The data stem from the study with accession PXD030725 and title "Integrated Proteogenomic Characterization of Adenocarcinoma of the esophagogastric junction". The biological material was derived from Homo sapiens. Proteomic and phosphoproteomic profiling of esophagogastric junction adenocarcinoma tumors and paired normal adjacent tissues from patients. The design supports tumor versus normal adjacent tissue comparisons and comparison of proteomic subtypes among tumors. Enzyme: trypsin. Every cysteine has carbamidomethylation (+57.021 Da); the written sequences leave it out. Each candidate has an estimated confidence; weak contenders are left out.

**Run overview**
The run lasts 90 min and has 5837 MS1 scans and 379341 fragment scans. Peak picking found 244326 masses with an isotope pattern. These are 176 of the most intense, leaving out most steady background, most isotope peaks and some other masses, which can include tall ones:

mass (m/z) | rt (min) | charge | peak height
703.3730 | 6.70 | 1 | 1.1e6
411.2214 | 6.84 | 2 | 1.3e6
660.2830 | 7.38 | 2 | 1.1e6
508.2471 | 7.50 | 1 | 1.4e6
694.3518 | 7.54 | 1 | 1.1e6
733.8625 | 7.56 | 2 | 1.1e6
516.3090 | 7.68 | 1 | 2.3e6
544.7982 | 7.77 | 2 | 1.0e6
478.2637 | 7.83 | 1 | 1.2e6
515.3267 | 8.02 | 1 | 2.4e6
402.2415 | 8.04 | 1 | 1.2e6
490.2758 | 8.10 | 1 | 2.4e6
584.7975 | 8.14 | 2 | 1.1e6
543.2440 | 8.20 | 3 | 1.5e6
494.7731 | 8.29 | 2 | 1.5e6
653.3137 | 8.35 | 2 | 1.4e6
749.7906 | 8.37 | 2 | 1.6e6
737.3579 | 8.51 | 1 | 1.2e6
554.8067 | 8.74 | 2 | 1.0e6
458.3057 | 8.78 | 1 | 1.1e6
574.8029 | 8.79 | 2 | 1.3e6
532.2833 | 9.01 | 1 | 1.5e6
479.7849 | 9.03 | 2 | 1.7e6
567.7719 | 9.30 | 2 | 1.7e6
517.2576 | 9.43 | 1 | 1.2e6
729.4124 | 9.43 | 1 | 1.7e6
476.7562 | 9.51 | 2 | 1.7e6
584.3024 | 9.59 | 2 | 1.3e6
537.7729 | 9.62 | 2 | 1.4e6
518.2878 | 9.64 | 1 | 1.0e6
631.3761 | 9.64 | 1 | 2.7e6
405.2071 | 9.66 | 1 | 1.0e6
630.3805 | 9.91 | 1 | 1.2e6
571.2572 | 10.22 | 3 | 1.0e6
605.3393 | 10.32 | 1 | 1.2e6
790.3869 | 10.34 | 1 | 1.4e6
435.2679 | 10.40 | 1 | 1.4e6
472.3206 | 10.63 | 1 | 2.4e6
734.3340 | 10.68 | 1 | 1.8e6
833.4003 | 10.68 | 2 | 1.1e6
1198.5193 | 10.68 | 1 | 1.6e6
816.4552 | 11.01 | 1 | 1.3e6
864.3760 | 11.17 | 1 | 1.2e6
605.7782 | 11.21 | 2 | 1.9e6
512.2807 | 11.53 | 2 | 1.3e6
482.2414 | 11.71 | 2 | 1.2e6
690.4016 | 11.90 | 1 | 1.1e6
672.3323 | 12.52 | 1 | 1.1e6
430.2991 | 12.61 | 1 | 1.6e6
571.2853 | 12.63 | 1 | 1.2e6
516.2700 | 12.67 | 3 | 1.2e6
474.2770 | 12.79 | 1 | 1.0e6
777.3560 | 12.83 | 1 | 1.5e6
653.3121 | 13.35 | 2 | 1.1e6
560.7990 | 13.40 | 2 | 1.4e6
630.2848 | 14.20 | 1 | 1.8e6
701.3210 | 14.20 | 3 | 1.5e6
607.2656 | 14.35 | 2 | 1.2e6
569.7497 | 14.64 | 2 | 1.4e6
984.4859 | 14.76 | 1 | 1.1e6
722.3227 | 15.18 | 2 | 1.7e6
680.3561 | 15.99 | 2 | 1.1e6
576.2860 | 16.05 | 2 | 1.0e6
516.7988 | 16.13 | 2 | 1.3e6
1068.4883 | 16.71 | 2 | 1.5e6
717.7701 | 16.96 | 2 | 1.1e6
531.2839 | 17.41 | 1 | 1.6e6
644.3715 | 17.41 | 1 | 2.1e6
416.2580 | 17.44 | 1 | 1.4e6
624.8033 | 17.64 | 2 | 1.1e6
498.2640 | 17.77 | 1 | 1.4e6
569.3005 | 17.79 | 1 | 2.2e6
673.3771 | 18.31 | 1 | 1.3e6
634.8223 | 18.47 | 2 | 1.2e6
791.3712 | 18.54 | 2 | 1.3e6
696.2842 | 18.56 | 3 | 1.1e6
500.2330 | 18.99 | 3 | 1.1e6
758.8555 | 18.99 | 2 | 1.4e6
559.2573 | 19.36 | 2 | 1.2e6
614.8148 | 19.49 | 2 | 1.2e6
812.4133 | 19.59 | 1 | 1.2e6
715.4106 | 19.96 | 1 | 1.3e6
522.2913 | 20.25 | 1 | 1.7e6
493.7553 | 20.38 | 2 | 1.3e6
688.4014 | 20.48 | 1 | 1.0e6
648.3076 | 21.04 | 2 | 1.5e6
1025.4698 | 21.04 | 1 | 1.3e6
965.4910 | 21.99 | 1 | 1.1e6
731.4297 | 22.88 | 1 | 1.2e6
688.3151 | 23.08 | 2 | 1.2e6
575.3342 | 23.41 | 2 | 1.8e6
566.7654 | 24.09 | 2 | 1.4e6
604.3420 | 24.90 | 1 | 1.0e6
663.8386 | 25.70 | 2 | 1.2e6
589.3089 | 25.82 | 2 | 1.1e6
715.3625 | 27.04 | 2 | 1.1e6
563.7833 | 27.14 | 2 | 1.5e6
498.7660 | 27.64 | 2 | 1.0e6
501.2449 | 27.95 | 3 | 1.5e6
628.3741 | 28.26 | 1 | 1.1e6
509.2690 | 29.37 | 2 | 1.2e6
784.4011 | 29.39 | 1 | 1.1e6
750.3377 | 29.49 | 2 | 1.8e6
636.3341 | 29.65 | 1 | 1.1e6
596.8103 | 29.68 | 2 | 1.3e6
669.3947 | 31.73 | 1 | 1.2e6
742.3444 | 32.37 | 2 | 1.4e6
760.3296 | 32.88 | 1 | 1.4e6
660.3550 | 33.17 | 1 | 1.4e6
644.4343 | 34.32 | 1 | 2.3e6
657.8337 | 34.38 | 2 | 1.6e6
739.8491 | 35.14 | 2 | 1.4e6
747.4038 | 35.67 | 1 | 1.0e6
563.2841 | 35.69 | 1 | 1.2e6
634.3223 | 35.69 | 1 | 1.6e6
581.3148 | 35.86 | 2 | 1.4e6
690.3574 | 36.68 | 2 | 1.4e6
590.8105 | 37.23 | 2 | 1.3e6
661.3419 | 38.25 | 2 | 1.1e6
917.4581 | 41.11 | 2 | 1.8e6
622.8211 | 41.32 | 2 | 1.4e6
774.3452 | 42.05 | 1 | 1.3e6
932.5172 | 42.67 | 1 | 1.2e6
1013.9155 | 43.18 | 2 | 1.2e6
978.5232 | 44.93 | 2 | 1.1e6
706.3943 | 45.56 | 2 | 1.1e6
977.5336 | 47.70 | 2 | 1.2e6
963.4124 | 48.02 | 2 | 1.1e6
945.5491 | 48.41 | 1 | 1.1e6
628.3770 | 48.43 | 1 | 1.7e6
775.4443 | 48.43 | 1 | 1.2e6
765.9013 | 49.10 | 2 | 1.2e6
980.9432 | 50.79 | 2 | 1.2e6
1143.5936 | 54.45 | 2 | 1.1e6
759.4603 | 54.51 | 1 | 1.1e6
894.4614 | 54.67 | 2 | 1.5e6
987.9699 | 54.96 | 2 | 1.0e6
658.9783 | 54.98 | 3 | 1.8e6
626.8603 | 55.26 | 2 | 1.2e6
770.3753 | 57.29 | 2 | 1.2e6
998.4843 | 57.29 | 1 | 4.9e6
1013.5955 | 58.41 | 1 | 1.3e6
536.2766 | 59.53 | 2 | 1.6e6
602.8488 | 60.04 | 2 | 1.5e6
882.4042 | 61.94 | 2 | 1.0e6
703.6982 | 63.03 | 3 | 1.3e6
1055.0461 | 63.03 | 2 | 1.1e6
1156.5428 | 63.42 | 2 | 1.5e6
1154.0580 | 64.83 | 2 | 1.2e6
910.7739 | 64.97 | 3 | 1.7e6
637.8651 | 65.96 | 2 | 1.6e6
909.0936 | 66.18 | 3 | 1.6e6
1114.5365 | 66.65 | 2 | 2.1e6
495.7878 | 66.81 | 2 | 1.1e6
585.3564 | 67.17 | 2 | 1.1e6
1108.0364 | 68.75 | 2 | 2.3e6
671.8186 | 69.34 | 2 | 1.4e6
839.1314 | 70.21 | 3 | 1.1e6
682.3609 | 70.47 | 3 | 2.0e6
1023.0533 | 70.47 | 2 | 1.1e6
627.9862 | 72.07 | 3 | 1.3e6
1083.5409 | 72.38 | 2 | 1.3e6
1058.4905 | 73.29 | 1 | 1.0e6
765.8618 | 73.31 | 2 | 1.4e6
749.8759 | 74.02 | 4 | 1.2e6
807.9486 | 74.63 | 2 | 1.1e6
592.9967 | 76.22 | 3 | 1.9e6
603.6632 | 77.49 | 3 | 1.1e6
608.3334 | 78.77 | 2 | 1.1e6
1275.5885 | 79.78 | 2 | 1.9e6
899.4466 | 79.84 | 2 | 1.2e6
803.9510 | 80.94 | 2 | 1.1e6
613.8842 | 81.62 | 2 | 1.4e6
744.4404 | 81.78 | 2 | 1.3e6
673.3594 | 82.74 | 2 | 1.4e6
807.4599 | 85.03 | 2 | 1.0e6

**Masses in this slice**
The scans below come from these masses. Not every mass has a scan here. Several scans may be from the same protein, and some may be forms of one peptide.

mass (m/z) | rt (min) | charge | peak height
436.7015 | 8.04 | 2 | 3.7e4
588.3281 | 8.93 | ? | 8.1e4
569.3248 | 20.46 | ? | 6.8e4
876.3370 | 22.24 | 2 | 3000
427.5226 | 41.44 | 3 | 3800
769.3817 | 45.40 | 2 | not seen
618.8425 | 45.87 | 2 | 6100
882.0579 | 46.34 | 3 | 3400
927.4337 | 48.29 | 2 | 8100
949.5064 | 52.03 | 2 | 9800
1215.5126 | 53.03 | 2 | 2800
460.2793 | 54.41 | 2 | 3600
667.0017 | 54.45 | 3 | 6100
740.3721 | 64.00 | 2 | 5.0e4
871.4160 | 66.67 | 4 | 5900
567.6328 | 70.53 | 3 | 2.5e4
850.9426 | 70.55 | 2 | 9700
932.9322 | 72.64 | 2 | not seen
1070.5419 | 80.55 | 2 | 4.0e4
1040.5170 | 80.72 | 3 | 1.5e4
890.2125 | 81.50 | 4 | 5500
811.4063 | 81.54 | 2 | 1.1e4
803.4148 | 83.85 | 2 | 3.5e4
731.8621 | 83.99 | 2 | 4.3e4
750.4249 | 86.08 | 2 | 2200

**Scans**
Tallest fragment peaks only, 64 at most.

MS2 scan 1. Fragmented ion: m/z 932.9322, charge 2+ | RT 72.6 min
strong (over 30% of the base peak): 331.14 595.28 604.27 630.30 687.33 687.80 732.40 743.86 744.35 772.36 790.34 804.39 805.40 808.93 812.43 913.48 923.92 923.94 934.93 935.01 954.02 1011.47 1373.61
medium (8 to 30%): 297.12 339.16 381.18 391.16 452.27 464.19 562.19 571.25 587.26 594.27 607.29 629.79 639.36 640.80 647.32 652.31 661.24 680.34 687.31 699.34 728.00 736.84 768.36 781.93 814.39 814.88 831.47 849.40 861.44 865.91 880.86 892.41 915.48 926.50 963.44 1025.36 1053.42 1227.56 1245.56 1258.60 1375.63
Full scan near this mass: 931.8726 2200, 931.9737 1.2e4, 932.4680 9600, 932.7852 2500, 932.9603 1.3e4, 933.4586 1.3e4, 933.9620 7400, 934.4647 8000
Marked peaks:
b7: 699.34
b8: 812.43
b9: 913.48
prec-H2O 2+: 923.94
y11: 1053.42
b13: 1258.60
b14: 1373.61
First choice: LPGAICSLTCGGADIGTAM
Chance of being right: 80%
Protein: Alpha-aminoadipic semialdehyde dehydrogenase (ALDH7A1, P49419), if the peptide is right

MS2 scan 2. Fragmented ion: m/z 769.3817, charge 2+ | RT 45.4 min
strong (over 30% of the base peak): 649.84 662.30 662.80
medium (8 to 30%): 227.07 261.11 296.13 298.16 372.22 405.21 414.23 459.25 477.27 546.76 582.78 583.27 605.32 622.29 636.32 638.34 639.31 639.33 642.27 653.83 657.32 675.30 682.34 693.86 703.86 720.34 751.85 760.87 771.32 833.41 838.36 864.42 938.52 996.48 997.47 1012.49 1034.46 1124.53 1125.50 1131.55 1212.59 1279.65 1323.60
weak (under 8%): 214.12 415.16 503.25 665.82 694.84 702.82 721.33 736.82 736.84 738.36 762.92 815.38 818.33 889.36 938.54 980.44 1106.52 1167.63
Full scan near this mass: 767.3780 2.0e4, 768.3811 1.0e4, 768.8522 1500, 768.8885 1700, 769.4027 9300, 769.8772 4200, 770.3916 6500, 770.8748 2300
Marked peaks:
b2: 214.12
y2: 261.11
b4: 414.23
b10 2+: 582.78
y5-NH3: 622.29
b6-H2O: 639.31
y5: 639.33
y11-H2O 2+: 653.83
b6: 657.32
b12-NH3 2+: 694.84
prec-NH3 2+: 760.87
y7-NH3: 864.42
y8: 996.48
y9-H2O: 1106.52
y9: 1124.53
First choice: VNLSQDLEHQLQN
Chance of being right: 99%
Protein: ATP-dependent RNA helicase A (DHX9, Q08211)

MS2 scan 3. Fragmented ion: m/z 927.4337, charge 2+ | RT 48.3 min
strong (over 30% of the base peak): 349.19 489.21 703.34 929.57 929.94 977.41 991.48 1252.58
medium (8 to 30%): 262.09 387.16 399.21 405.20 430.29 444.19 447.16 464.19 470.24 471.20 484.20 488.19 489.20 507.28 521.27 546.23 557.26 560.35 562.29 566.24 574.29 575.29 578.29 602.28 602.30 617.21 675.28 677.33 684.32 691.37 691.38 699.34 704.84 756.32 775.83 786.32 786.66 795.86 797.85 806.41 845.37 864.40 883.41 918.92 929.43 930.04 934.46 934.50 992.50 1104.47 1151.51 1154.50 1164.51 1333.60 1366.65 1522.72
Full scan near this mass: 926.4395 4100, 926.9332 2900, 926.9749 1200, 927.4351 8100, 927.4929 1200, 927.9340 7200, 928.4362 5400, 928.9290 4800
Marked peaks:
y3: 349.19
b5-H2O: 471.20
b5: 489.21
y5: 521.27
y6: 578.29
b6: 602.30
y7: 691.38
b7: 703.34
y16-H2O 2+: 797.85
y8: 806.41
b8-H2O: 845.37
prec-NH3 2+: 918.92
y10: 934.46
b10: 977.41
y11: 991.48
y12: 1151.51
y13: 1252.58
b14: 1333.60
First choice: GAICSLTCGGADIGTAMAK
Chance of being right: 99%
Protein: Alpha-aminoadipic semialdehyde dehydrogenase (ALDH7A1, P49419)

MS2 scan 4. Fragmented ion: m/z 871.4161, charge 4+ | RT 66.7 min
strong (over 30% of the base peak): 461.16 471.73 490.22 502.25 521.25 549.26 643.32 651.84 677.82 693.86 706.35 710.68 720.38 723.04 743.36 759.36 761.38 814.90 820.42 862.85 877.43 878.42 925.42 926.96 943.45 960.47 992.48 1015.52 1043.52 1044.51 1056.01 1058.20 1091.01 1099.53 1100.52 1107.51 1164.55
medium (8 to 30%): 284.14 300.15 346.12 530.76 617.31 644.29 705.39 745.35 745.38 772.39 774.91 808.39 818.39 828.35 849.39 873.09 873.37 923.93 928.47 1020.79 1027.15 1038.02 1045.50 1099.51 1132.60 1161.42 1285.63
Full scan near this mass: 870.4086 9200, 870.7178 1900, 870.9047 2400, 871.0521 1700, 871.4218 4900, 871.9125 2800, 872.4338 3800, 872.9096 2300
Marked peaks:
b8 2+: 471.73
b11 2+: 643.32
b5: 644.29
b12-H2O 2+: 677.82
y13 2+: 706.35
b6: 743.36
y16 2+: 877.43
b8-NH3: 925.42
y17 2+: 926.96
y19 2+: 1056.01
y20-NH3 2+: 1091.01
y20 2+: 1099.53
b20 2+: 1100.52
b11: 1285.63
First choice: KEEQEVQATLESEEVDLNAGLHGNWTLEN[+0.9840]AK
Chance of being right: 35%
Runners-up: KEEQEVQATLESEEVDLNAGLHGN[+0.9840]WTLENAK 30%; KEEQEVQATLESEEVDLN[+0.9840]AGLHGNWTLENAK 5%
These differ only in where the modification sits.
Protein: ATP-dependent RNA helicase A (DHX9, Q08211), if the peptide is right

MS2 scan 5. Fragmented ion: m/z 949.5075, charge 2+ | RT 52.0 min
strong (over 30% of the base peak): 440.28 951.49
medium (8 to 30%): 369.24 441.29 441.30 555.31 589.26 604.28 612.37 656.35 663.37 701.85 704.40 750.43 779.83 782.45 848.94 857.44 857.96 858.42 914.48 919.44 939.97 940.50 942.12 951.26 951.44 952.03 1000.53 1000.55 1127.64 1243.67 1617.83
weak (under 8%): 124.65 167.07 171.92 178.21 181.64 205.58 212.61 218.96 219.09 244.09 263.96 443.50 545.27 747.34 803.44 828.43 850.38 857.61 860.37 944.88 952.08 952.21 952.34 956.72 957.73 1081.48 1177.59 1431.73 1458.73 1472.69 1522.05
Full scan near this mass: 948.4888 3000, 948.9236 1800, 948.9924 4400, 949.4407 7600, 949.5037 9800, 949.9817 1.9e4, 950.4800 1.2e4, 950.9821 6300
Marked peaks:
y4: 440.28
y5: 555.31
b7: 656.35
y7: 803.44
y16-NH3 2+: 848.94
y16 2+: 857.44
prec-H2O 2+: 940.50
y10: 1127.64
b14: 1458.73
First choice: ALPVSGMDKPVFTDPPVK
Chance of being right: 55%
Protein: Peptidyl-prolyl cis-trans isomerase NIMA-interacting 4 (PIN4, Q9Y237), if the peptide is right

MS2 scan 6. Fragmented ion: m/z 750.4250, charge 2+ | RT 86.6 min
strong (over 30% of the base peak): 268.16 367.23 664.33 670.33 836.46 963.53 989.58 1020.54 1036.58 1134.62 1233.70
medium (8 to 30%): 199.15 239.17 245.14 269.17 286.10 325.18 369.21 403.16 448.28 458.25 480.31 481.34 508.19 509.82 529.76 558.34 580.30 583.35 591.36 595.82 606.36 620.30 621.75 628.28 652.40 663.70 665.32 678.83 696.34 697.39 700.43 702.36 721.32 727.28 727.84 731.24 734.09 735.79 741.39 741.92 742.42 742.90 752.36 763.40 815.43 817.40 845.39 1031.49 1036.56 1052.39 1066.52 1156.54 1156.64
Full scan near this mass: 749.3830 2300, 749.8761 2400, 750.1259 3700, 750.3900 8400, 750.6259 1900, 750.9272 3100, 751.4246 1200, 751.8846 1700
Marked peaks:
b2: 268.16
b3: 367.23
b4: 480.31
b6-H2O: 606.36
y6: 664.33
prec-NH3 2+: 741.92
prec-NH3 2+ M+1: 742.42
y7: 763.40
y9: 963.53
y10: 1020.54
First choice: [+26.0157]-IQVLGSLVSLEMGK
Chance of being right: 40%
Protein: Alpha-aminoadipic semialdehyde dehydrogenase (ALDH7A1, P49419), if the peptide is right

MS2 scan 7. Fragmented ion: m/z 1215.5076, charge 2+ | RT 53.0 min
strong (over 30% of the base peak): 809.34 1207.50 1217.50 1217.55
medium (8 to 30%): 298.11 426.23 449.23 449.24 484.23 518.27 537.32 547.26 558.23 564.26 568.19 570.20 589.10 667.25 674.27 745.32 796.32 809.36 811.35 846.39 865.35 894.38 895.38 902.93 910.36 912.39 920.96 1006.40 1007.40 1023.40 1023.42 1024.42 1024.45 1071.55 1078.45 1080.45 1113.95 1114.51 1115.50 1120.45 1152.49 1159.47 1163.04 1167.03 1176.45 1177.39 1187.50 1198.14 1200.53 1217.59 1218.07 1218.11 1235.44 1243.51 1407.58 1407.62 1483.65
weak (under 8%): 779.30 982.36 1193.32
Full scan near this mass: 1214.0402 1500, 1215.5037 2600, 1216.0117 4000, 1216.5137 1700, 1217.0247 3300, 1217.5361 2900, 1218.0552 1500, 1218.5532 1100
Marked peaks:
y4: 449.24
y5: 564.26
b4: 568.19
b5: 667.25
y8: 809.34
b7: 894.38
b8-NH3: 1006.40
b8: 1023.42
b9: 1080.45
y11: 1187.50
b10: 1243.51
y13: 1407.58
First choice: FMCEVQVEGYNYTGMGN[+0.9840]STNK
Chance of being right: 55%
Protein: ATP-dependent RNA helicase A (DHX9, Q08211), if the peptide is right

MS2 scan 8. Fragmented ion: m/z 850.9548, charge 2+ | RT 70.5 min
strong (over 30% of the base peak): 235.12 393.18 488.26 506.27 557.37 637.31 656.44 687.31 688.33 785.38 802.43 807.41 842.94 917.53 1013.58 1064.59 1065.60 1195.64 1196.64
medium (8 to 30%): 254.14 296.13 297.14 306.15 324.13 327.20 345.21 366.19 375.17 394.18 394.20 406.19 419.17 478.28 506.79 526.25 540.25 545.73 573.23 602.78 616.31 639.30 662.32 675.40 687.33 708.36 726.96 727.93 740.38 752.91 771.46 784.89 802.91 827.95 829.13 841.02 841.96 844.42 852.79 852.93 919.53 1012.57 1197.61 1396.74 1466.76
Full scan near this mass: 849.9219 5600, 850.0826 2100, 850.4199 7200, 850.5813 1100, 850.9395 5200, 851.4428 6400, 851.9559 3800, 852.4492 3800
Marked peaks:
b2: 235.12
internal HAS: 296.13
b3: 306.15
b4-H2O: 375.17
b4: 393.18
a5: 478.28
b5-H2O: 488.26
b5: 506.27
y5: 557.37
b6: 637.31
y6: 656.44
y14 2+: 802.43
prec-H2O 2+: 841.96
y8: 917.53
y9: 1064.59
y10: 1195.64
y10 M+1: 1196.64
y13: 1466.76
First choice: PHASIMFCTVGVLLR
Chance of being right: 99%
Protein: ATP-dependent RNA helicase A (DHX9, Q08211)

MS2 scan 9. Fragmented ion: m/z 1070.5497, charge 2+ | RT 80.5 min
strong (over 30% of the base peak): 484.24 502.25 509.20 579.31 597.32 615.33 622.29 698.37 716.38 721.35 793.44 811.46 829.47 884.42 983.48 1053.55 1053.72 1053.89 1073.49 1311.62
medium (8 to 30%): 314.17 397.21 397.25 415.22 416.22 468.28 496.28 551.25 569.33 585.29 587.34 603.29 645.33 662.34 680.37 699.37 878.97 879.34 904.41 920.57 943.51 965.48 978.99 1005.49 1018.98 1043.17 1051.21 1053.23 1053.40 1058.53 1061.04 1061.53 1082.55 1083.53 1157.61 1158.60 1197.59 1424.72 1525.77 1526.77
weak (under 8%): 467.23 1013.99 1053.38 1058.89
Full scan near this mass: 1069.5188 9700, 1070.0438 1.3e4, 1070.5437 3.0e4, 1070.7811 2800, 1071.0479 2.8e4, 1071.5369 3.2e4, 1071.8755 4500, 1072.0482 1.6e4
Marked peaks:
b3: 314.17
b4-H2O: 397.21
b4: 415.22
b5-H2O: 484.24
b5: 502.25
y4: 509.20
a6: 587.34
b6-H2O: 597.32
b6: 615.33
y5: 622.29
b7-H2O: 698.37
b7: 716.38
y6: 721.35
b8-H2O: 811.46
b8: 829.47
y7: 884.42
b9: 943.51
y8-H2O: 965.48
y8: 983.48
y18-NH3 2+: 1005.49
y18 2+: 1013.99
b10: 1058.53
prec-H2O 2+: 1061.53
y9: 1082.55
b11: 1157.61
y10: 1197.59
y11: 1311.62
y12: 1424.72
y13: 1525.77
First choice: IAETSITINDVVYVIDSCK
Chance of being right: 99%
Protein: ATP-dependent RNA helicase A (DHX9, Q08211)

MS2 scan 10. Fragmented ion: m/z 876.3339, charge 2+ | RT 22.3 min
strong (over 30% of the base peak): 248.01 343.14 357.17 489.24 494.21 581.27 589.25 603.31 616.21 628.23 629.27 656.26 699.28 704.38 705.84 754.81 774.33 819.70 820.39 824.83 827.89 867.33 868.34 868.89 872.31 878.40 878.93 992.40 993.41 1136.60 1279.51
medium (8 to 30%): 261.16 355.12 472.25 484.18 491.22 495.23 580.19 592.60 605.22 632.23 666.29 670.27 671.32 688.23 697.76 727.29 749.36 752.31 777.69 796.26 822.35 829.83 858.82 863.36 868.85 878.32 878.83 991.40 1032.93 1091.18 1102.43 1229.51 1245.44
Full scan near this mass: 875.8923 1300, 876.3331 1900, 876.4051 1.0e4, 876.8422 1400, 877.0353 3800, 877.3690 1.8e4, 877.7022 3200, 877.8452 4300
Marked peaks:
y2: 261.16
y4: 489.24
b5: 632.23
y11 2+: 697.76
prec-H2O 2+: 867.33
b7-H2O: 872.31
y8: 991.40
y9-H2O: 1102.43
b10-H2O: 1245.44
First choice: EDLNCQ[+0.9840]EEEDPMNK
Chance of being right: 40%
Runners-up: EDLN[+0.9840]CQEEEDPMNK 15%; EDLNCQEEEDPMNK selected as M+1 5%
Protein: Eukaryotic translation initiation factor 3 subunit G (EIF3G, O75821), if the peptide is right

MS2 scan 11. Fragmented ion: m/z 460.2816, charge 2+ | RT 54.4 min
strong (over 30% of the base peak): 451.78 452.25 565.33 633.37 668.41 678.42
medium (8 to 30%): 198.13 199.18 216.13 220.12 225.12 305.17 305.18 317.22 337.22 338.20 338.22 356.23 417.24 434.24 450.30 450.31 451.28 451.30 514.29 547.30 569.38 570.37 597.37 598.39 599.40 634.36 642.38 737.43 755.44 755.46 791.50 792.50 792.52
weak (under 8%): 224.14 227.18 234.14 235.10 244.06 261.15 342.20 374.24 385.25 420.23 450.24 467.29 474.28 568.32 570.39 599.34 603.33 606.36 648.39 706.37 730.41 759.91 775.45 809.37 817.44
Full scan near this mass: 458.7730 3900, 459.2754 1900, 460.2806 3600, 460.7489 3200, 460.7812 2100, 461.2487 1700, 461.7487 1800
Marked peaks:
internal LL-CO: 199.18
y2-H2O: 216.13
b2-H2O: 224.14
b2-NH3: 225.12
internal LL: 227.18
y2: 234.14
y3: 305.18
b3-H2O: 337.22
b3-NH3: 338.20
internal LLF: 374.24
y4-H2O: 434.24
b4-H2O: 450.31
prec-H2O 2+: 451.28
prec-NH3 2+: 451.78
y4: 452.25
y5: 565.33
b5-H2O: 597.37
b6-H2O: 668.41
y6: 678.42
b7-H2O: 755.44
y7: 791.50
First choice: QLLLFASK
Chance of being right: 99%
Protein: ATP-dependent RNA helicase A (DHX9, Q08211)

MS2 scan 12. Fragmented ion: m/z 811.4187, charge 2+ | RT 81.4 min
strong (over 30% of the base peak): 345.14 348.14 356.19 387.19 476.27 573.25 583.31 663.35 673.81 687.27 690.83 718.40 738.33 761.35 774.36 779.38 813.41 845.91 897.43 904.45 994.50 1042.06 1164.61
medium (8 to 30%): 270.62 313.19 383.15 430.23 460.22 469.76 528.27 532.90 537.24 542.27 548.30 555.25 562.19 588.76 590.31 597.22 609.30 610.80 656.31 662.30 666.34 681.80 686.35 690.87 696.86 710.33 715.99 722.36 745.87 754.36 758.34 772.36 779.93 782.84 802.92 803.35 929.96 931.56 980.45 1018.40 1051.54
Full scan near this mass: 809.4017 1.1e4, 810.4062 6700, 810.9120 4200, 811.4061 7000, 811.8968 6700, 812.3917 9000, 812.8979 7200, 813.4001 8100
Marked peaks:
b4: 345.14
y4: 476.27
y12 2+: 696.86
y6: 718.40
prec-NH3 2+: 802.92
b9: 904.45
y10: 1164.61
First choice: SAADLSM[+15.9949]LVLESLEK
Chance of being right: 50%
Protein: Golgi to ER traffic protein 4 homolog (GET4, Q7L5D6), if the peptide is right

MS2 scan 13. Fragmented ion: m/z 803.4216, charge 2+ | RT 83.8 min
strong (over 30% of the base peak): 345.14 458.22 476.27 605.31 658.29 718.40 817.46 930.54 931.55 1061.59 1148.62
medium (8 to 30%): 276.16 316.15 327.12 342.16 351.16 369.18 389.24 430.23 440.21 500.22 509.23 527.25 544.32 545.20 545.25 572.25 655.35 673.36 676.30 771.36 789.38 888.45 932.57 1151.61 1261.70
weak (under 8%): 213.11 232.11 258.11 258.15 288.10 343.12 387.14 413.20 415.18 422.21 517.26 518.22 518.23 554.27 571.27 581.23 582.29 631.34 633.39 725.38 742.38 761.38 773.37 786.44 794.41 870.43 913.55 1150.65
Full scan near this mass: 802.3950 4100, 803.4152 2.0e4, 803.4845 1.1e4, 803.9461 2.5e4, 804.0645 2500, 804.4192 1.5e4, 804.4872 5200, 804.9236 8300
Marked peaks:
y2-H2O: 258.15
internal DLS: 316.15
b4-H2O: 327.12
b4: 345.14
y3: 389.24
a5: 430.23
b5-H2O: 440.21
b5: 458.22
y4: 476.27
a6: 517.26
b6-H2O: 527.25
b6: 545.25
y5: 605.31
b7-H2O: 658.29
b7: 676.30
y6: 718.40
a8: 761.38
b8-H2O: 771.36
b8: 789.38
prec-H2O 2+: 794.41
y7: 817.46
b9-H2O: 870.43
b9: 888.45
y8: 930.54
y9: 1061.59
y10: 1148.62
y11: 1261.70
First choice: SAADLSMLVLESLEK
Chance of being right: 99%
Protein: Golgi to ER traffic protein 4 homolog (GET4, Q7L5D6)

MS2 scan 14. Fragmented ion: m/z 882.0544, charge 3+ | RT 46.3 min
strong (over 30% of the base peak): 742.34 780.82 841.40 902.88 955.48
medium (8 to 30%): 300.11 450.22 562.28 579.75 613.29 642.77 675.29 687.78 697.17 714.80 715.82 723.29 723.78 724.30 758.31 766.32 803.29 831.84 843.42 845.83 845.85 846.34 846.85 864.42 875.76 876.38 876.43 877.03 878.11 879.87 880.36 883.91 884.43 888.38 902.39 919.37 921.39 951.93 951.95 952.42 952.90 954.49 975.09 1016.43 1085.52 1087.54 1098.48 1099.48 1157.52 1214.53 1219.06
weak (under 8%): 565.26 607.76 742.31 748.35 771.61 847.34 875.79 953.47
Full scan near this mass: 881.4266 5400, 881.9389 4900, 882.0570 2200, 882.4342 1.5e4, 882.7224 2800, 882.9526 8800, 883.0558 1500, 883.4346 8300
Marked peaks:
b11 2+: 607.76
y5: 613.29
b12 2+: 687.78
y12 2+: 715.82
b13 2+: 723.29
y6: 742.34
y7: 841.40
b15 2+: 845.85
b15 2+ M+1: 846.34
prec-NH3 3+: 876.38
b16 2+: 902.39
y17-H2O 2+: 921.39
b17 2+: 951.93
y8: 954.49
b18 2+: 1016.43
y9: 1085.52
b10: 1157.52
b11: 1214.53
First choice: YHFLHSADGEGCANMLVEYSTSR
Chance of being right: 90%
Protein: Golgi to ER traffic protein 4 homolog (GET4, Q7L5D6)

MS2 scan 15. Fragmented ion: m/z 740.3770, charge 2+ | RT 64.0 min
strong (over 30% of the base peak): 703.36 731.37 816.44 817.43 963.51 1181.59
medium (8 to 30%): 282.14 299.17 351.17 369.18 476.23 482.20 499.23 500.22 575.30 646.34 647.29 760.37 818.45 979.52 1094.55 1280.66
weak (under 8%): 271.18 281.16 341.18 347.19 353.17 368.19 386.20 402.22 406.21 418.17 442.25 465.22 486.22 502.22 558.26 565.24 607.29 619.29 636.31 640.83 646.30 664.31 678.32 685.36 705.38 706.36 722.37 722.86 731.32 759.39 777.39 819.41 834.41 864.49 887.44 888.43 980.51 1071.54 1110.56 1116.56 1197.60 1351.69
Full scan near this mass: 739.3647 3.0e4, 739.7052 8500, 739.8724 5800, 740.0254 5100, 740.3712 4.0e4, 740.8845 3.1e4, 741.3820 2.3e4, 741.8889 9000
Marked peaks:
a3: 271.18
b3-H2O: 281.16
b3-NH3: 282.14
b3: 299.17
y3: 347.19
b4-H2O: 368.19
b4-NH3: 369.18
b4: 386.20
internal VSMF: 465.22
y4: 476.23
b5-H2O: 499.23
b5-NH3: 500.22
y5: 575.30
a6: 636.31
y12 2+: 640.83
b6-H2O: 646.30
y6: 646.34
b6-NH3: 647.29
b6: 664.31
y7-H2O: 685.36
y7: 703.36
prec-H2O 2+: 731.37
b7-H2O: 759.39
b7-NH3: 760.37
b7: 777.39
y8: 816.44
b8: 834.41
b9-H2O: 887.44
b9-NH3: 888.43
y9: 963.51
y10: 1094.55
y11: 1181.59
y12: 1280.66
y13: 1351.69
First choice: QAVSMFLGAVEEAK
Chance of being right: 99%
Protein: Alpha-aminoadipic semialdehyde dehydrogenase (ALDH7A1, P49419)

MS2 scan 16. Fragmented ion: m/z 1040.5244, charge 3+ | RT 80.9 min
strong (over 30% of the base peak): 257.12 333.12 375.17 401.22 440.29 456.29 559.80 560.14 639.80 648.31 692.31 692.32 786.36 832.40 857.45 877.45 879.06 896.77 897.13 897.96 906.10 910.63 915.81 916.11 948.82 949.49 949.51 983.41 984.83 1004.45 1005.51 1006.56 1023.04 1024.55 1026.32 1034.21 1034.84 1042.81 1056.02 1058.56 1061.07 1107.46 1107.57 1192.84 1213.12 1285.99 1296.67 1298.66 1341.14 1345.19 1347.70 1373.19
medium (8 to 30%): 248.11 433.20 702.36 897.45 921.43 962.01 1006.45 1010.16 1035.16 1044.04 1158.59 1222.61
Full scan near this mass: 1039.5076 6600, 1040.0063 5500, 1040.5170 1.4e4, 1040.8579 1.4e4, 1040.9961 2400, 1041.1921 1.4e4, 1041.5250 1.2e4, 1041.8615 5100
Marked peaks:
a3: 248.11
b4: 375.17
internal VGPF: 401.22
y4: 440.29
b8-H2O: 786.36
y16 2+: 857.45
y27 3+: 948.82
y18 2+: 949.51
b10: 1004.45
y19 2+: 1023.04
prec-NH3 3+: 1034.84
y20 2+: 1058.56
y22 2+: 1158.59
y23 2+: 1222.61
y26 2+: 1373.19
First choice: GSMVGPFQEAAFALPVSGMDKPVFTDPPVK
Chance of being right: 90%
Protein: Peptidyl-prolyl cis-trans isomerase NIMA-interacting 4 (PIN4, Q9Y237)

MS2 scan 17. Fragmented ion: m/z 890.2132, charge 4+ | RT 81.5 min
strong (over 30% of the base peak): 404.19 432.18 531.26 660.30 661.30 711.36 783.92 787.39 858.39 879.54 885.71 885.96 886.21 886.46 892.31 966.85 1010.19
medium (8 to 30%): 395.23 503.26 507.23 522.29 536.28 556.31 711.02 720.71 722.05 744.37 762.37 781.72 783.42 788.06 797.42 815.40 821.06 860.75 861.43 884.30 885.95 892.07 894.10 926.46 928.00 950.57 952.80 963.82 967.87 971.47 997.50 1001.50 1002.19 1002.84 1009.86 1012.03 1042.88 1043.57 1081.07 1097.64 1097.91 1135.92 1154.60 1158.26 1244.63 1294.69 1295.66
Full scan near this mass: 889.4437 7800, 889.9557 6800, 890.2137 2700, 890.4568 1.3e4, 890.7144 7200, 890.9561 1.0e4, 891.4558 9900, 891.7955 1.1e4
Marked peaks:
a4: 404.19
b4: 432.18
b5: 531.26
y4: 556.31
b6: 660.30
y19 3+: 720.71
b22 3+: 744.37
y13 2+: 783.42
b23 3+: 787.39
b24 3+: 821.06
b8: 858.39
b17 2+: 861.43
y7: 879.54
prec-H2O 4+: 885.71
prec-NH3 4+: 885.96
prec-NH3 4+ M+1: 886.21
prec-NH3 4+ M+2: 886.46
y8: 950.57
b28 3+: 963.82
y27 3+: 966.85
b9: 971.47
b29 3+: 1001.50
y28 3+: 1009.86
y18 2+: 1012.03
y29 3+: 1042.88
y9: 1097.64
y23 2+: 1244.63
b25-H2O 2+: 1295.66
First choice: PGNYVEPTIVTGLGHDASIAHTETFAPILYVFK
Chance of being right: 99%
Protein: Alpha-aminoadipic semialdehyde dehydrogenase (ALDH7A1, P49419)

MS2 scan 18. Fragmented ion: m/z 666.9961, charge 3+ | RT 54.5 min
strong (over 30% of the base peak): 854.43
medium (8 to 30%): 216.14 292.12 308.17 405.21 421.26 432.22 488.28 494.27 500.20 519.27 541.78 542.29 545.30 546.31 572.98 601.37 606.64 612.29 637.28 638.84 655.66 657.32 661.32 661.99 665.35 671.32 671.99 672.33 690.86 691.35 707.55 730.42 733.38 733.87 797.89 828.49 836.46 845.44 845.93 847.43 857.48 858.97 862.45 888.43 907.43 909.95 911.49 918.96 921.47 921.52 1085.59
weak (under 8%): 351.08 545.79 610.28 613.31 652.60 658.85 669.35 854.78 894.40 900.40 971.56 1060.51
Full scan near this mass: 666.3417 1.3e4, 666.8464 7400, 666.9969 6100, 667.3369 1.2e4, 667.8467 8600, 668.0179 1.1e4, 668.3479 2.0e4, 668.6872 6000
Marked peaks:
b2: 292.12
b3: 405.21
y3: 432.22
y4: 545.30
prec-NH3 3+: 661.32
y11 2+: 669.35
b11 2+: 671.32
y12 2+: 733.38
y13 2+: 797.89
y14-H2O 2+: 845.44
y14-NH3 2+: 845.93
y14 2+: 854.43
y7: 857.48
y15-NH3 2+: 909.95
y9: 1085.59
First choice: YQLEQDHDLQAILQER
Chance of being right: 99%
Protein: ATP-dependent RNA helicase A (DHX9, Q08211)

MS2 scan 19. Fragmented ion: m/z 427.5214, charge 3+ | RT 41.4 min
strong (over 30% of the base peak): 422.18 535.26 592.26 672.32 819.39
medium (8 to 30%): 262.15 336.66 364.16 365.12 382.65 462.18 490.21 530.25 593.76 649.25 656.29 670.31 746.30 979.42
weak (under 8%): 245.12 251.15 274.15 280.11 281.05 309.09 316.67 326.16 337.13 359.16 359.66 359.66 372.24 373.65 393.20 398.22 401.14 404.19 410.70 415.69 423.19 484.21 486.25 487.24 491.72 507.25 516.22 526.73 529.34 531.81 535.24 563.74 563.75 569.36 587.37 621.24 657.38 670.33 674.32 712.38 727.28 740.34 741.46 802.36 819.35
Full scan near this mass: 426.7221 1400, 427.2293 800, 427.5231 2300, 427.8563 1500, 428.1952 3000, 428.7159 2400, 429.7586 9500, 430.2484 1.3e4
Marked peaks:
y2-NH3: 245.12
internal HL: 251.15
y2: 262.15
a3: 274.15
y5 2+: 336.66
internal GFC: 365.12
b6 2+: 373.65
y3: 422.18
b4: 462.18
y7 2+: 490.21
y4: 535.26
y8 2+: 563.75
y9 2+: 592.26
y5: 672.32
b6: 746.30
y6-NH3: 802.36
y6: 819.39
y7: 979.42
First choice: PGFCFHLCSR
Chance of being right: 99%
Protein: ATP-dependent RNA helicase A (DHX9, Q08211)

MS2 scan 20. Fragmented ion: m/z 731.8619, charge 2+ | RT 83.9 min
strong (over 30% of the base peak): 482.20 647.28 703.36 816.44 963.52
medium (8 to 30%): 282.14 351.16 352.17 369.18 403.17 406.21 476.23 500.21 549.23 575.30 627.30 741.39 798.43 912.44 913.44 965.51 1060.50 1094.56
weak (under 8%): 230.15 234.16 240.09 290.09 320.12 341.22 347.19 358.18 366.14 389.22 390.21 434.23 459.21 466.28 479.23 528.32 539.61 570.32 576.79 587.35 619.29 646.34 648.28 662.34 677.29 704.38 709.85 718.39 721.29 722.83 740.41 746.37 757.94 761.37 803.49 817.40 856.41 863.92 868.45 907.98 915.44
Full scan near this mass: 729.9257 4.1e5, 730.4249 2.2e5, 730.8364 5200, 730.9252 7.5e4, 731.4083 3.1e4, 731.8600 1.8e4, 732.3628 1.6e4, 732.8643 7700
Compared with scan 15, this peptide measures about 17.03 Da lighter. Recurring here: that scan's y3, y4, y5, y6, y7, y8, y9 and y10. Shifted by that mass: that scan's b3 to 282.14, b4 to 369.18, b6 to 647.28, b8 to 817.40.
Marked peaks:
b3: 282.14
internal LGAV: 341.22
y3: 347.19
b4-H2O: 351.16
b4: 369.18
internal FLGA: 389.22
y4-NH3: 459.21
y4: 476.23
b5-H2O: 482.20
b5: 500.21
y5: 575.30
a6: 619.29
y6: 646.34
b6: 647.28
y7: 703.36
y8-H2O: 798.43
y8: 816.44
b8: 817.40
y9: 963.52
y10: 1094.56
First choice: [-17.0265]-QAVSMFLGAVEEAK
Chance of being right: 99%
Protein: Alpha-aminoadipic semialdehyde dehydrogenase (ALDH7A1, P49419)

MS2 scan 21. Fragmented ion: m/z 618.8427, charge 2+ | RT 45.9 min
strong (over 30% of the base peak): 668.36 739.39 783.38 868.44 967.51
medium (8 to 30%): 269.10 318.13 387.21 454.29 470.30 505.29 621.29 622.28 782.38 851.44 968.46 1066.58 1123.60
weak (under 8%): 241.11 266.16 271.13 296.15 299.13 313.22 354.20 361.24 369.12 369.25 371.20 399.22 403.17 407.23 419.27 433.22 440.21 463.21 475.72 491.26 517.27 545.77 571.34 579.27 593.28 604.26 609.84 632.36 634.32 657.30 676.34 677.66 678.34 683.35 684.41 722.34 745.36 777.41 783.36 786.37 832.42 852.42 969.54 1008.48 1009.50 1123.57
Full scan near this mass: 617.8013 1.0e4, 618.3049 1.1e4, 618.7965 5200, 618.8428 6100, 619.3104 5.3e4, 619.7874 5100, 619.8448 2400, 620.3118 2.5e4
Marked peaks:
y3: 361.24
b4: 369.25
internal VVEA: 399.22
y5: 505.29
prec-H2O 2+: 609.84
y6: 668.36
y7: 739.39
y8: 868.44
y9: 967.51
y10: 1066.58
y11: 1123.60
First choice: LGVVEAYSGLTK
Chance of being right: 99%
Protein: ATP-dependent RNA helicase A (DHX9, Q08211)

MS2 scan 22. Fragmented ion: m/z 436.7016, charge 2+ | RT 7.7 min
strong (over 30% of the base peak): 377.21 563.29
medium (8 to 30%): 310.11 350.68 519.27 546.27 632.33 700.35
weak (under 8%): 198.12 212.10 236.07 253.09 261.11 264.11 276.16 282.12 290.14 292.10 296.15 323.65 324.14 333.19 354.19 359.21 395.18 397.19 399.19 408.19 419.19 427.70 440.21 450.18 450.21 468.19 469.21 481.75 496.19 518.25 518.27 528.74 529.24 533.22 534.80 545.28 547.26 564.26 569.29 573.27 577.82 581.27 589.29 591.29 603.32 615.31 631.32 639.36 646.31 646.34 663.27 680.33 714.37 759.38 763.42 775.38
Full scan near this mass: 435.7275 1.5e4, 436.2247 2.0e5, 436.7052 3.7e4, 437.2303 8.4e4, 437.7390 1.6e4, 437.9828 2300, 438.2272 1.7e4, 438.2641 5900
Marked peaks:
internal DH: 253.09
y2: 276.16
a3: 282.12
b3-H2O: 292.10
b3: 310.11
internal HW: 324.14
y5 2+: 350.68
y3-H2O: 359.21
y3: 377.21
y6-H2O 2+: 399.19
y6 2+: 408.19
prec-H2O 2+: 427.70
b4: 496.19
y4-H2O: 545.28
y4-NH3: 546.27
y4: 563.29
y5: 700.35
First choice: GDHWTTR
Chance of being right: 99%
Protein: Eukaryotic translation initiation factor 3 subunit G (EIF3G, O75821)

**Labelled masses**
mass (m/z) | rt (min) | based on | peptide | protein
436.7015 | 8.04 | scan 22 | GDHWTTR | EIF3G
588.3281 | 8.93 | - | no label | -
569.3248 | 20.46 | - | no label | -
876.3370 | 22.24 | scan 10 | EDLNCQ[+0.9840]EEEDPMNK (only a guess) | EIF3G, if the peptide is right
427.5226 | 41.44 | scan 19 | PGFCFHLCSR | DHX9
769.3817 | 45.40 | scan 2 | VNLSQDLEHQLQN | DHX9
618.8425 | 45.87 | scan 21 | LGVVEAYSGLTK | DHX9
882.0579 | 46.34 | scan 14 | YHFLHSADGEGCANMLVEYSTSR | GET4
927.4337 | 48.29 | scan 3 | GAICSLTCGGADIGTAMAK | ALDH7A1
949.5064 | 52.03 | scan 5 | ALPVSGMDKPVFTDPPVK (uncertain) | PIN4, if the peptide is right
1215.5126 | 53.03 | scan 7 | FMCEVQVEGYNYTGMGN[+0.9840]STNK (uncertain) | DHX9, if the peptide is right
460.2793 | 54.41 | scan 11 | QLLLFASK | DHX9
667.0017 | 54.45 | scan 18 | YQLEQDHDLQAILQER | DHX9
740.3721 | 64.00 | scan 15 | QAVSMFLGAVEEAK | ALDH7A1
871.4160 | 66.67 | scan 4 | KEEQEVQATLESEEVDLNAGLHGNWTLEN[+0.9840]AK (only a guess) | DHX9, if the peptide is right
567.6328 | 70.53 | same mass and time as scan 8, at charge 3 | PHASIMFCTVGVLLR | DHX9
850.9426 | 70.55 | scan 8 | PHASIMFCTVGVLLR | DHX9
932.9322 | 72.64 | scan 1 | LPGAICSLTCGGADIGTAM (uncertain) | ALDH7A1, if the peptide is right
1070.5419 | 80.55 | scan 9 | IAETSITINDVVYVIDSCK | DHX9
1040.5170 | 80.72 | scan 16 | GSMVGPFQEAAFALPVSGMDKPVFTDPPVK | PIN4
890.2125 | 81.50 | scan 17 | PGNYVEPTIVTGLGHDASIAHTETFAPILYVFK | ALDH7A1
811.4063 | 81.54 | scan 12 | SAADLSM[+15.9949]LVLESLEK (uncertain) | GET4, if the peptide is right
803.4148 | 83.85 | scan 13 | SAADLSMLVLESLEK | GET4
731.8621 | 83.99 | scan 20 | [-17.0265]-QAVSMFLGAVEEAK | ALDH7A1
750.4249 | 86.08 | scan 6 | [+26.0157]-IQVLGSLVSLEMGK (only a guess) | ALDH7A1, if the peptide is right

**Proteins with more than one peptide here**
- Scans 2, 8, 9, 11, 18, 19 and 21: 7 peptides of ATP-dependent RNA helicase A (DHX9, Q08211). These scans cover residues 253-264, 276-288, 370-385, 482-496, 715-733, 770-779 and 1066-1073 of its 1270 residues. Scans 4 and 7 may belong here too.
- Scans 3, 15, 17 and 20: 3 peptides of Alpha-aminoadipic semialdehyde dehydrogenase (ALDH7A1, P49419). These scans cover residues 245-263, 376-389 and 405-437 of its 539 residues. Scans 1 and 6 may belong here too.
- Scans 13 and 14: 2 peptides of Golgi to ER traffic protein 4 homolog (GET4, Q7L5D6). These scans cover residues 81-95 and 164-186 of its 327 residues. Scan 12 may belong here too.